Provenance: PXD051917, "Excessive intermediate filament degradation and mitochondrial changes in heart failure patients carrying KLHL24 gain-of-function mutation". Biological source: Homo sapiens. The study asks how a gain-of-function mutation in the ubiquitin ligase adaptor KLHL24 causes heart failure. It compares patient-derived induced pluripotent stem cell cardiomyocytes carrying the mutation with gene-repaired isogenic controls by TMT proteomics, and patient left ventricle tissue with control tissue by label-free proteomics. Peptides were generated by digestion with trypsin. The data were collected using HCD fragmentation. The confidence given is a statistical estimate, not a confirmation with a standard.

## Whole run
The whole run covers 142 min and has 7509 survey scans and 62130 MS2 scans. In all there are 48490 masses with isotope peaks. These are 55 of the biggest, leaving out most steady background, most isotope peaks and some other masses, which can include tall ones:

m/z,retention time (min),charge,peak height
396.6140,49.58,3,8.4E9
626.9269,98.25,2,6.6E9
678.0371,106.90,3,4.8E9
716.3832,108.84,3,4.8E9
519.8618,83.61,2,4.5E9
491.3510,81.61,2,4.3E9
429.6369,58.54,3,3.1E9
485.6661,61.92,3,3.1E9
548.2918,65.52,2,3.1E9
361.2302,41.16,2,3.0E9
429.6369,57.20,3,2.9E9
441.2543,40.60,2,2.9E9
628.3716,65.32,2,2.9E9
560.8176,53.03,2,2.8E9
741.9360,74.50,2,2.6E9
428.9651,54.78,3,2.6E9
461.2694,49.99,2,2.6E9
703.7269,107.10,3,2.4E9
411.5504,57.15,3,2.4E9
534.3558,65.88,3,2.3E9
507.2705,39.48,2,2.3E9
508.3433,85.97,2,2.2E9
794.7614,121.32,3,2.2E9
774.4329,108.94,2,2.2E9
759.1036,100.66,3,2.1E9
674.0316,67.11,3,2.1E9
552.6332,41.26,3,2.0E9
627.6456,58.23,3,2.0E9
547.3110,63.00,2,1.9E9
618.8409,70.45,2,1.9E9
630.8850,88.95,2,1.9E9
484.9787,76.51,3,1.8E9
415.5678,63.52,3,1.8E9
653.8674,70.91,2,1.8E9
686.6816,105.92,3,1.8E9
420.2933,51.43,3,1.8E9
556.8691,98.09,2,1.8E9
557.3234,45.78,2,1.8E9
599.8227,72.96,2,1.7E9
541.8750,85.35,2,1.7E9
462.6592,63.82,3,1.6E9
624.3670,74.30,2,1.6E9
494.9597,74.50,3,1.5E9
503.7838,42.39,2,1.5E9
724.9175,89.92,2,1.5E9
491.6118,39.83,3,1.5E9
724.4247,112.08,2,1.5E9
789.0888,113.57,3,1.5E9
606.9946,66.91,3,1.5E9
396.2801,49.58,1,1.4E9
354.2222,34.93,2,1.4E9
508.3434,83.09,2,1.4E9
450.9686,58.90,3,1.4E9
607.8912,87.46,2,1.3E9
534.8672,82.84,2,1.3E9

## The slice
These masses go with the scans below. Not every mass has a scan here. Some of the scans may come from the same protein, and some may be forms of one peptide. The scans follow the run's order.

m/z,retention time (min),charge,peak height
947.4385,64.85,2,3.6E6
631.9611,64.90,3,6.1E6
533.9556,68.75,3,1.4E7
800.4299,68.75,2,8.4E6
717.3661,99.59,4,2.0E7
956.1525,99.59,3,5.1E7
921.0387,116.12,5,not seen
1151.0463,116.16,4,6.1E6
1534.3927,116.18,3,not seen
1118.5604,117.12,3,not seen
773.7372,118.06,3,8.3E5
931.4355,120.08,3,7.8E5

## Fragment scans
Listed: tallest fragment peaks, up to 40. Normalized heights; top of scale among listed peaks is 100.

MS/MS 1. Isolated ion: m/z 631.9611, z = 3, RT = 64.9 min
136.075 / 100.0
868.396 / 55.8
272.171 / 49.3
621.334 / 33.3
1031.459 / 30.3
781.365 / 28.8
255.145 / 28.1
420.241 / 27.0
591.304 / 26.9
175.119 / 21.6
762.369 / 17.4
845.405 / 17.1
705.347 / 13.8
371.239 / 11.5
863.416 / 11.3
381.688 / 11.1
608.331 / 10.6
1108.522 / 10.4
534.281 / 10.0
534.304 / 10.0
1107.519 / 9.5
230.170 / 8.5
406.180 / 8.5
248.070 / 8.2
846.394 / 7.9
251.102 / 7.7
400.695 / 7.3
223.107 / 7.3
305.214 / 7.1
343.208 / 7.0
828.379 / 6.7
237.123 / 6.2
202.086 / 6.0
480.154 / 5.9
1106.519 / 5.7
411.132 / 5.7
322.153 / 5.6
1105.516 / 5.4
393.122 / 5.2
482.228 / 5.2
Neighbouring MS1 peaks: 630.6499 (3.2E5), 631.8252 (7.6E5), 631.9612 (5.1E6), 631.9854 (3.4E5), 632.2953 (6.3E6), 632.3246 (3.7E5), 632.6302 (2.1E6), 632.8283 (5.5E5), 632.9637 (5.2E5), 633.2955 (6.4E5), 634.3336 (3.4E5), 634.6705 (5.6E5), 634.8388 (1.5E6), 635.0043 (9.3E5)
Sequence: [+304.2071]-DNGNGTYSC[+57.0215]SYVPR
Probability: 99%
Protein: Filamin-A (FLNA, P21333)
Fragment assignments: 175.12 (y1), 272.17 (y2), 371.24 (y3), 534.30 (y4), 621.33 (y5), 781.37 (y6), 868.40 (y7), 1031.46 (y8), 420.24 (b1), 534.28 (b2), 591.30 (b3), 705.35 (b4), 762.37 (b5), 863.42 (b6), 255.15 (y2-NH3), 845.41 (b6-H2O), 846.39 (b6-NH3), 223.11 (internal-YS-CO), 248.07 (internal-SC[+57.0215]), 251.10 (internal-YS), 393.12 (internal-YSC[+57.0215]-H2O), 411.13 (internal-YSC[+57.0215]), 136.08 (imm. Y), 305.21 (cleaved tag)

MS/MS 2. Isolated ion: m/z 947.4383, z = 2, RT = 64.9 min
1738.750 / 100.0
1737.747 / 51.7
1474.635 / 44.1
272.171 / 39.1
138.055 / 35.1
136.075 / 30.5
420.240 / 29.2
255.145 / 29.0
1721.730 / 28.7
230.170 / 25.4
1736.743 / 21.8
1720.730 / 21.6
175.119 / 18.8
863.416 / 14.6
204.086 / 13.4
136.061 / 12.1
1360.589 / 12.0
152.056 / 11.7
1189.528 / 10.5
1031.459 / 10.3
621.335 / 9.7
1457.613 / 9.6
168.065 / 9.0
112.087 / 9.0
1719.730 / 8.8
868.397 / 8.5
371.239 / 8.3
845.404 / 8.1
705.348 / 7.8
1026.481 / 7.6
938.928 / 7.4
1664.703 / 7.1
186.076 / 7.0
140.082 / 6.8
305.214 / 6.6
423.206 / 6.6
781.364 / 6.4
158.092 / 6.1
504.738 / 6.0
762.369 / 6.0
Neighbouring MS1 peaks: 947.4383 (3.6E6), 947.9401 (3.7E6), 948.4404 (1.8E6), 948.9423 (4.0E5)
Same neutral mass as scan 1, in a different charge state and at about the same time. Shared peaks include that scan's b6, y1, y2, y3, y5, y6, y7 and y8.
Sequence: [+304.2071]-DNGNGTYSC[+57.0215]SYVPR
Probability: 99%
Protein: Filamin-A (FLNA, P21333)
Fragment assignments: 175.12 (y1), 272.17 (y2), 371.24 (y3), 621.34 (y5), 781.36 (y6), 868.40 (y7), 1031.46 (y8), 1189.53 (y10), 1474.64 (y13), 420.24 (b1), 705.35 (b4), 762.37 (b5), 863.42 (b6), 1026.48 (b7), 158.09 (y1-NH3), 255.15 (y2-NH3), 1457.61 (y13-NH3), 845.40 (b6-H2O), 938.93 (parent-NH3++), 112.09 (imm. R-NH3), 136.08 (imm. Y), 305.21 (cleaved tag)

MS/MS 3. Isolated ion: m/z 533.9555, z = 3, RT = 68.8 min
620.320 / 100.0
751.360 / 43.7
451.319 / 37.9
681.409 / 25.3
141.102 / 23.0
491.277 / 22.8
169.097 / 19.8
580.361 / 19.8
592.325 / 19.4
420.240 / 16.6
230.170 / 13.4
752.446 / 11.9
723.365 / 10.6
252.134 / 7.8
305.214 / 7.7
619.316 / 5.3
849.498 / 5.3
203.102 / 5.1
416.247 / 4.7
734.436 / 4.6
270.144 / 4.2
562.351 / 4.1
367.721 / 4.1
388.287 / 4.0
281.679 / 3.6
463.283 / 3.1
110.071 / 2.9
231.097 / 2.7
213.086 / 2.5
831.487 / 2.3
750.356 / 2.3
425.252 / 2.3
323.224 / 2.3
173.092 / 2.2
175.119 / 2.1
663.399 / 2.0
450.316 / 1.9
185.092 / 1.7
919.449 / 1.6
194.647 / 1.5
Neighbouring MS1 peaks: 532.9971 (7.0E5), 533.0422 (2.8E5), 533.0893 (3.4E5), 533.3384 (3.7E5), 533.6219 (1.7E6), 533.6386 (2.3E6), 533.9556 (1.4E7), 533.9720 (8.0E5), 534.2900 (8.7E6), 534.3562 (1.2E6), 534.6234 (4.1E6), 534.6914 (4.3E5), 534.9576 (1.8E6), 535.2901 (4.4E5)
Sequence: [+304.2071]-DAEMPATEK[+304.2071]
Probability: 99%
Protein: Filamin-A (FLNA, P21333)
Fragment assignments: 451.32 (y1), 580.36 (y2), 681.41 (y3), 752.45 (y4), 849.50 (y5), 425.25 (y5++), 420.24 (b1), 491.28 (b2), 620.32 (b3), 751.36 (b4), 919.45 (b6), 562.35 (y2-H2O), 281.68 (y2-H2O++), 663.40 (y3-H2O), 734.44 (y4-H2O), 367.72 (y4-H2O++), 831.49 (y5-H2O), 416.25 (y5-H2O++), 463.28 (a2), 592.33 (a3), 723.37 (a4), 141.10 (internal-PA-CO), 169.10 (internal-PA), 173.09 (internal-AT), 203.10 (internal-TE-CO), 213.09 (internal-TE-H2O), 231.10 (internal-TE), 252.13 (internal-PAT-H2O), 270.14 (internal-PAT), 305.21 (cleaved tag)

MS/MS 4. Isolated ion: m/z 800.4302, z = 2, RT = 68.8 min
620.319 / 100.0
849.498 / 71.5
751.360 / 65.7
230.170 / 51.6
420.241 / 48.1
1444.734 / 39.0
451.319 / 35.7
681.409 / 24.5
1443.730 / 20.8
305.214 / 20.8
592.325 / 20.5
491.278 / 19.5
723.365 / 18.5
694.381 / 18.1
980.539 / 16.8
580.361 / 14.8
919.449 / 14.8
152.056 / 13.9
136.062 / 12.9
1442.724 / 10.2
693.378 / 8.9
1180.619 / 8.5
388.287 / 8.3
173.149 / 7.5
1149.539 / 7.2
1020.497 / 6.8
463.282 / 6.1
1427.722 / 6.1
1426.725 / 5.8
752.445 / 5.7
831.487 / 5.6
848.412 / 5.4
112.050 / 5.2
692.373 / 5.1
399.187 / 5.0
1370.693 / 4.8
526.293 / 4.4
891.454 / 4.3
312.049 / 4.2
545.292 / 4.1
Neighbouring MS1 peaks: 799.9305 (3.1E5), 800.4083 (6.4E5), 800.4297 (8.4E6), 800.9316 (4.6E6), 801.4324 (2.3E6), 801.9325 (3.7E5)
Same neutral mass as scan 3, at another charge and at about the same time. The peaks in common include scan 3's b3, b4, b6, y1, y2, y3, y4 and y5.
Sequence: [+304.2071]-DAEMPATEK[+304.2071]
Probability: 99%
Protein: Filamin-A (FLNA, P21333)
Fragment assignments: 451.32 (y1), 580.36 (y2), 681.41 (y3), 752.45 (y4), 849.50 (y5), 980.54 (y6), 1180.62 (y8), 420.24 (b1), 491.28 (b2), 620.32 (b3), 751.36 (b4), 848.41 (b5), 919.45 (b6), 1020.50 (b7), 1149.54 (b8), 831.49 (y5-H2O), 463.28 (a2), 592.33 (a3), 723.37 (a4), 891.45 (a6), 399.19 (internal-PATE), 305.21 (cleaved tag)

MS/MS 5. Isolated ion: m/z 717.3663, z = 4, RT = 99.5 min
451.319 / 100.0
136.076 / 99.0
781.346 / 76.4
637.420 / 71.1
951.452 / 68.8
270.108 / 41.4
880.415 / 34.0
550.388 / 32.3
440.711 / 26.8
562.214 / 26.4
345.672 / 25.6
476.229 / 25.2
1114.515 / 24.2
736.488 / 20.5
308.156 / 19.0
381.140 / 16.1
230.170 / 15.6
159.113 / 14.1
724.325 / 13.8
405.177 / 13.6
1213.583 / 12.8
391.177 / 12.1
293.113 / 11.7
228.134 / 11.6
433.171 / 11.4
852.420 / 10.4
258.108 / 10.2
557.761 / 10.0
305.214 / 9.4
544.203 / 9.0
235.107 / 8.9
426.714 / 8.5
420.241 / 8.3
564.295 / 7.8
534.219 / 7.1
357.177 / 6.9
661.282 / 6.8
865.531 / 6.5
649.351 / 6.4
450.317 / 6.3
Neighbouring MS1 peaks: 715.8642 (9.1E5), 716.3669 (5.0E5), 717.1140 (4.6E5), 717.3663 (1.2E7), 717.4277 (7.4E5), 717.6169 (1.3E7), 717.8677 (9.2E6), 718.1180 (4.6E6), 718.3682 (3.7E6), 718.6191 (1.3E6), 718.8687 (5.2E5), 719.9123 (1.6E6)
Sequence: [+304.2071]-DGSC[+57.0215]GVAYVVQEPGDYEVSVK[+304.2071]
Probability: 99%
Protein: Filamin-A (FLNA, P21333)
Fragment assignments: 451.32 (y1), 550.39 (y2), 637.42 (y3), 736.49 (y4), 865.53 (y5), 649.35 (y9++), 420.24 (b1), 564.30 (b3), 724.33 (b4), 781.35 (b5), 880.42 (b6), 951.45 (b7), 1114.52 (b8), 1213.58 (b9), 852.42 (a6), 228.13 (internal-VQ), 235.11 (internal-AY), 258.11 (internal-QE), 270.11 (internal-PGD), 293.11 (internal-YE), 357.18 (internal-VQE), 433.17 (internal-PGDY), 562.21 (internal-PGDYE), 661.28 (internal-PGDYEV), 136.08 (imm. Y), 305.21 (cleaved tag)

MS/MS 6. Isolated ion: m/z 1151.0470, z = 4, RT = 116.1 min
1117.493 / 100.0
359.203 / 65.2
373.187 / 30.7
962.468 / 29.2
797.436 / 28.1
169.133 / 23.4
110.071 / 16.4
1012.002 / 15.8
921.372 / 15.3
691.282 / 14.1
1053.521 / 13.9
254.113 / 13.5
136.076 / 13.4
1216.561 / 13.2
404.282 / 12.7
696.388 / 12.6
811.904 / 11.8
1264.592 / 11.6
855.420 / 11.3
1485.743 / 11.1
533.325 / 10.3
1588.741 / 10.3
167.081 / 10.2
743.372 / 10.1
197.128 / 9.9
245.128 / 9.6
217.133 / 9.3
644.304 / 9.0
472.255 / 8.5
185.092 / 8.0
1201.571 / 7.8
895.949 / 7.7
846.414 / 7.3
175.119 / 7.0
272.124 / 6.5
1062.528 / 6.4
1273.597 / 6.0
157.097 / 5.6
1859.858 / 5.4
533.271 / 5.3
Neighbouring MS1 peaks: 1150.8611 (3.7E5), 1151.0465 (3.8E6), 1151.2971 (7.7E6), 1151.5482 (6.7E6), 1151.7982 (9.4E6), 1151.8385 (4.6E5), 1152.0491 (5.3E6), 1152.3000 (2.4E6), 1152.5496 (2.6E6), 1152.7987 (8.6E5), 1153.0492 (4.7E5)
Sequence: [+304.2071]-VEYTPYEEGLHSVDVTYDGSPVPSSPFQVPVTEGC[+57.0215]DPSR
Probability: 99%
Protein: Filamin-A (FLNA, P21333)
Fragment assignments: 175.12 (y1), 359.20 (y3), 691.28 (y6), 921.37 (y8), 1117.49 (y10), 1216.56 (y11), 1588.74 (y14), 1859.86 (y17), 404.28 (b1), 533.33 (b2), 696.39 (b3), 797.44 (b4), 1485.74 (b10), 811.90 (b11++), 855.42 (b12++), 962.47 (b14++), 1012.00 (b15++), 1062.53 (b16++), 1201.57 (b18++), 1273.60 (b20++), 846.41 (b12-H2O++), 895.95 (b13-H2O++), 1053.52 (b16-H2O++), 1264.59 (b20-H2O++), 157.10 (internal-SP-CO), 167.08 (internal-SP-H2O), 169.13 (internal-PV-CO), 185.09 (internal-SP), 197.13 (internal-PV), 217.13 (internal-PF-CO), 245.13 (internal-PF), 254.11 (internal-PSS-H2O), 272.12 (internal-PSS), 373.19 (internal-PFQ), 472.26 (internal-PFQV), 644.30 (internal-PSSPFQ), 110.07 (imm. H), 136.08 (imm. Y)

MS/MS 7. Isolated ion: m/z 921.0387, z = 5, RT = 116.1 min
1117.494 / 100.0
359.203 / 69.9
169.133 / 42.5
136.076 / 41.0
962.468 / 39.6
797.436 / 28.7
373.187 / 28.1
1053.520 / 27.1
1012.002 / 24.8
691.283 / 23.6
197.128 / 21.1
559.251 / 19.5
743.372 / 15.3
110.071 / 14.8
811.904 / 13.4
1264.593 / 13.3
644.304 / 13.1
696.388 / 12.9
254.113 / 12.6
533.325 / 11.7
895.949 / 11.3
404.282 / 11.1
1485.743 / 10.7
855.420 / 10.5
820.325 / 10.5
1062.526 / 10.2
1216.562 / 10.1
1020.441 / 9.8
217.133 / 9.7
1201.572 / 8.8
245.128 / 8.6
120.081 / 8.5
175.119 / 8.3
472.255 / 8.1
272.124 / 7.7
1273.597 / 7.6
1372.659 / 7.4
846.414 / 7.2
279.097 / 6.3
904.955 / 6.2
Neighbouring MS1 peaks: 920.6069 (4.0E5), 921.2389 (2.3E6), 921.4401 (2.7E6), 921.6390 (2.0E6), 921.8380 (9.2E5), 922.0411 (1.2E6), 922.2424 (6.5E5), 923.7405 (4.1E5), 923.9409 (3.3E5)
Same neutral mass as scan 6, at another charge and at about the same time. Recurring here: scan 6's b16++, b18++, b20++, y1, y3, y6, y10 and y11.
Sequence: [+304.2071]-VEYTPYEEGLHSVDVTYDGSPVPSSPFQVPVTEGC[+57.0215]DPSR
Probability: 99%
Protein: Filamin-A (FLNA, P21333)
Fragment assignments: 175.12 (y1), 359.20 (y3), 691.28 (y6), 820.33 (y7), 1020.44 (y9), 1117.49 (y10), 559.25 (y10++), 1216.56 (y11), 404.28 (b1), 533.33 (b2), 696.39 (b3), 797.44 (b4), 1372.66 (b9), 1485.74 (b10), 811.90 (b11++), 855.42 (b12++), 904.96 (b13++), 962.47 (b14++), 1012.00 (b15++), 1062.53 (b16++), 1201.57 (b18++), 1273.60 (b20++), 846.41 (b12-H2O++), 895.95 (b13-H2O++), 1053.52 (b16-H2O++), 1264.59 (b20-H2O++), 169.13 (internal-PV-CO), 197.13 (internal-PV), 217.13 (internal-PF-CO), 245.13 (internal-PF), 254.11 (internal-PSS-H2O), 272.12 (internal-PSS), 279.10 (internal-YD), 373.19 (internal-PFQ), 472.26 (internal-PFQV), 644.30 (internal-PSSPFQ), 110.07 (imm. H), 120.08 (imm. F), 136.08 (imm. Y)

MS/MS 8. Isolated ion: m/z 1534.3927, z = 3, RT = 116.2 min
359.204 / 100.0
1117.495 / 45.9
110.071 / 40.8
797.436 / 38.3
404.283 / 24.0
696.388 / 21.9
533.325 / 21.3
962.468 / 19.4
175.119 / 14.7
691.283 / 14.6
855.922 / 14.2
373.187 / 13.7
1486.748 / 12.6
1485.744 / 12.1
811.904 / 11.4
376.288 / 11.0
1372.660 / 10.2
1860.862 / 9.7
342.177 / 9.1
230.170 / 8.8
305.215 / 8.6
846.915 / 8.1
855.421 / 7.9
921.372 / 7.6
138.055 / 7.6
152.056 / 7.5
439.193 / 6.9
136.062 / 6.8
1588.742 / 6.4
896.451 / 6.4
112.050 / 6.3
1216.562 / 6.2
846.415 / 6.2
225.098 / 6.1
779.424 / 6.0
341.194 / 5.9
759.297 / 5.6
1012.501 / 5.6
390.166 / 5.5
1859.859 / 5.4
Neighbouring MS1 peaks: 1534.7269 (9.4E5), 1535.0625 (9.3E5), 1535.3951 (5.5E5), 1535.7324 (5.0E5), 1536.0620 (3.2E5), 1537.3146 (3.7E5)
Same neutral mass as scan 7, at another charge and at about the same time. Recurring here: scan 7's b11++, b12++, b14++, y1, y3, y6, y10 and y11.
Sequence: [+304.2071]-VEYTPYEEGLHSVDVTYDGSPVPSSPFQVPVTEGC[+57.0215]DPSR
Probability: 90%
Protein: Filamin-A (FLNA, P21333)
Fragment assignments: 175.12 (y1), 359.20 (y3), 691.28 (y6), 921.37 (y8), 1117.50 (y10), 1216.56 (y11), 1588.74 (y14), 1859.86 (y17), 404.28 (b1), 533.33 (b2), 696.39 (b3), 797.44 (b4), 1372.66 (b9), 1485.74 (b10), 811.90 (b11++), 855.42 (b12++), 962.47 (b14++), 341.19 (y3-H2O), 342.18 (y3-NH3), 779.42 (b4-H2O), 846.42 (b12-H2O++), 376.29 (a1), 225.10 (internal-HS), 373.19 (internal-PFQ), 390.17 (internal-PYE), 439.19 (internal-HSVD), 110.07 (imm. H), 305.22 (cleaved tag), 846.92 (b12-H2O++ isotope), 855.92 (b12++ isotope), 1486.75 (b10 isotope), 1860.86 (y17 isotope)

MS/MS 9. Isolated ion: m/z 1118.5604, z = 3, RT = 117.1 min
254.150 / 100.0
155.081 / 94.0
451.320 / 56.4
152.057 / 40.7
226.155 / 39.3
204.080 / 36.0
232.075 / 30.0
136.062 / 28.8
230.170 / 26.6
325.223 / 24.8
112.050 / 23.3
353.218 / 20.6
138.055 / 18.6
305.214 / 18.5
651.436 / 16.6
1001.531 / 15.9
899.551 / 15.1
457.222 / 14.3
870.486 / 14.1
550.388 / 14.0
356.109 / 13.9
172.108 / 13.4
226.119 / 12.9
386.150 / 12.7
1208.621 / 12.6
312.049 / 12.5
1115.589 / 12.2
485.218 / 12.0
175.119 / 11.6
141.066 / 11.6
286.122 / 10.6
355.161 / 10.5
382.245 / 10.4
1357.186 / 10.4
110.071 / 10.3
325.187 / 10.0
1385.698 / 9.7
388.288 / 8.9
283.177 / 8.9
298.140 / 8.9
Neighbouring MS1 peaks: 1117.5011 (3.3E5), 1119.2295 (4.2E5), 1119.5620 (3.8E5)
Sequence: C[+57.0215]APGVVGPAEADIDFDIIRNDNDTFTVK[+304.2071]
Probability: 90%
Protein: Filamin-A (FLNA, P21333)
Fragment assignments: 451.32 (y1), 550.39 (y2), 651.44 (y3), 899.55 (y5), 870.49 (y12++), 1001.53 (y14++), 1115.59 (y16++), 1208.62 (y18++), 1357.19 (y21++), 1385.70 (y22++), 232.08 (b2), 386.15 (b4), 485.22 (b5), 204.08 (a2), 457.22 (a5), 226.12 (internal-APG), 254.15 (internal-PGV), 298.14 (internal-PAE), 325.19 (internal-APGV), 353.22 (internal-PGVV), 355.16 (internal-GPAE), 305.21 (cleaved tag)

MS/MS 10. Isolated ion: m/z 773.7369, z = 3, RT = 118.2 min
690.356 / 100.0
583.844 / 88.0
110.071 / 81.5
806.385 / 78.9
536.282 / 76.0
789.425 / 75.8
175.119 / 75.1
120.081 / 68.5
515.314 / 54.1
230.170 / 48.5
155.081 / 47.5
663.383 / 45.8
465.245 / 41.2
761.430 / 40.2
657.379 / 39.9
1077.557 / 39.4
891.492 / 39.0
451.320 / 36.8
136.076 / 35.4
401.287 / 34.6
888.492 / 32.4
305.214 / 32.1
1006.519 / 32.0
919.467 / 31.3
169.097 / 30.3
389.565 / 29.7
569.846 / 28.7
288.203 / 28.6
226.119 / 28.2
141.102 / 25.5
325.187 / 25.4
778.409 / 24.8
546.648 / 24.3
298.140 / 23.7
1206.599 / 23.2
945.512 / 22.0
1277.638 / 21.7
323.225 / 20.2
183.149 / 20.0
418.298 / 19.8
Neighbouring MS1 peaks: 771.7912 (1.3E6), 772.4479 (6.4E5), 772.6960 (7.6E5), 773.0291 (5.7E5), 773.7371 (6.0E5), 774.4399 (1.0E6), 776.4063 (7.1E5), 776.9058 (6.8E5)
Sequence: [+304.2071]-C[+57.0215]APGVVGPAEADIDFDIIR
Probability: 99%
Protein: Filamin-A (FLNA, P21333)
Fragment assignments: 175.12 (y1), 288.20 (y2), 401.29 (y3), 663.38 (y5), 778.41 (y6), 891.49 (y7), 1006.52 (y8), 1077.56 (y9), 1206.60 (y10), 1277.64 (y11), 465.25 (b1), 536.28 (b2), 690.36 (b4), 789.43 (b5), 888.49 (b6), 945.51 (b7), 919.47 (y18-NH3++), 761.43 (a5), 141.10 (internal-AP-CO), 155.08 (internal-PG), 169.10 (internal-AP), 226.12 (internal-APG), 298.14 (internal-PAE), 325.19 (internal-APGV), 120.08 (imm. F), 305.21 (cleaved tag)

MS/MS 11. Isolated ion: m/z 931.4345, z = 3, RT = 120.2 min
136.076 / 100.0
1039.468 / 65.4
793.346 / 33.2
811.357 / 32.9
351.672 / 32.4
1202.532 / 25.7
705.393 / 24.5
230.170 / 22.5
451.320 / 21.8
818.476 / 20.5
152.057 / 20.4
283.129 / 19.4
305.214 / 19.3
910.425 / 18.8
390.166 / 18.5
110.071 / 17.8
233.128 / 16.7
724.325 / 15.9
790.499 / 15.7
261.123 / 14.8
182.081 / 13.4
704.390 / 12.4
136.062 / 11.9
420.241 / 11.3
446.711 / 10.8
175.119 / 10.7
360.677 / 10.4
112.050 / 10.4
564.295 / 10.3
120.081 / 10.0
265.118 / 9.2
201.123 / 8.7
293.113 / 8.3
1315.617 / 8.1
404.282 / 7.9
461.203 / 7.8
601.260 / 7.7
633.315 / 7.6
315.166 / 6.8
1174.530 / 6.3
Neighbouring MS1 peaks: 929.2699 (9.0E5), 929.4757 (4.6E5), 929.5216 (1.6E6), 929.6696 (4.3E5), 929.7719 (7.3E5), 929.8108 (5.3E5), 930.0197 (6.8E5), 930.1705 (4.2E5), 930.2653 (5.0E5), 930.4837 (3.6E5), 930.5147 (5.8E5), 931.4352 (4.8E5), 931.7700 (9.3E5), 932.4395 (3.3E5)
Sequence: [+304.2071]-DGSC[+57.0215]SVEYIPYEAGTYSLNVTY
Probability: 90%
Protein: Filamin-A (FLNA, P21333)
Fragment assignments: 182.08 (y1), 283.13 (y2), 420.24 (b1), 564.30 (b3), 724.33 (b4), 811.36 (b5), 910.43 (b6), 1039.47 (b7), 1202.53 (b8), 1315.62 (b9), 265.12 (y2-H2O), 793.35 (b5-H2O), 1174.53 (a8), 201.12 (internal-SL), 233.13 (internal-PY-CO), 261.12 (internal-PY), 293.11 (internal-EY), 315.17 (internal-SLN), 390.17 (internal-PYE), 461.20 (internal-PYEA), 136.08 (imm. Y), 305.21 (cleaved tag)

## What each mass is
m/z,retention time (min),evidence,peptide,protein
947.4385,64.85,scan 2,[+304.2071]-DNGNGTYSC[+57.0215]SYVPR,FLNA
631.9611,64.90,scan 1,[+304.2071]-DNGNGTYSC[+57.0215]SYVPR,FLNA
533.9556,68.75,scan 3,[+304.2071]-DAEMPATEK[+304.2071],FLNA
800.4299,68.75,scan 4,[+304.2071]-DAEMPATEK[+304.2071],FLNA
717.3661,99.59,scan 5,[+304.2071]-DGSC[+57.0215]GVAYVVQEPGDYEVSVK[+304.2071],FLNA
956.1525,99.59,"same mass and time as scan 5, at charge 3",[+304.2071]-DGSC[+57.0215]GVAYVVQEPGDYEVSVK[+304.2071],FLNA
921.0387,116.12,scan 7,[+304.2071]-VEYTPYEEGLHSVDVTYDGSPVPSSPFQVPVTEGC[+57.0215]DPSR,FLNA
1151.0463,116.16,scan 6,[+304.2071]-VEYTPYEEGLHSVDVTYDGSPVPSSPFQVPVTEGC[+57.0215]DPSR,FLNA
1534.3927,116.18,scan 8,[+304.2071]-VEYTPYEEGLHSVDVTYDGSPVPSSPFQVPVTEGC[+57.0215]DPSR,FLNA
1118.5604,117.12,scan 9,C[+57.0215]APGVVGPAEADIDFDIIRNDNDTFTVK[+304.2071],FLNA
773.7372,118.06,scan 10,[+304.2071]-C[+57.0215]APGVVGPAEADIDFDIIR,FLNA
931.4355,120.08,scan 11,[+304.2071]-DGSC[+57.0215]SVEYIPYEAGTYSLNVTY,FLNA

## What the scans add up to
- Scans 1, 2, 3, 4, 5, 6, 7, 8, 9, 10 and 11: 7 peptides of Filamin-A (FLNA, P21333). These scans cover residues 25-33, 725-738, 810-837, 1319-1357, 1407-1428 and 2290-2310 of its 2647 residues.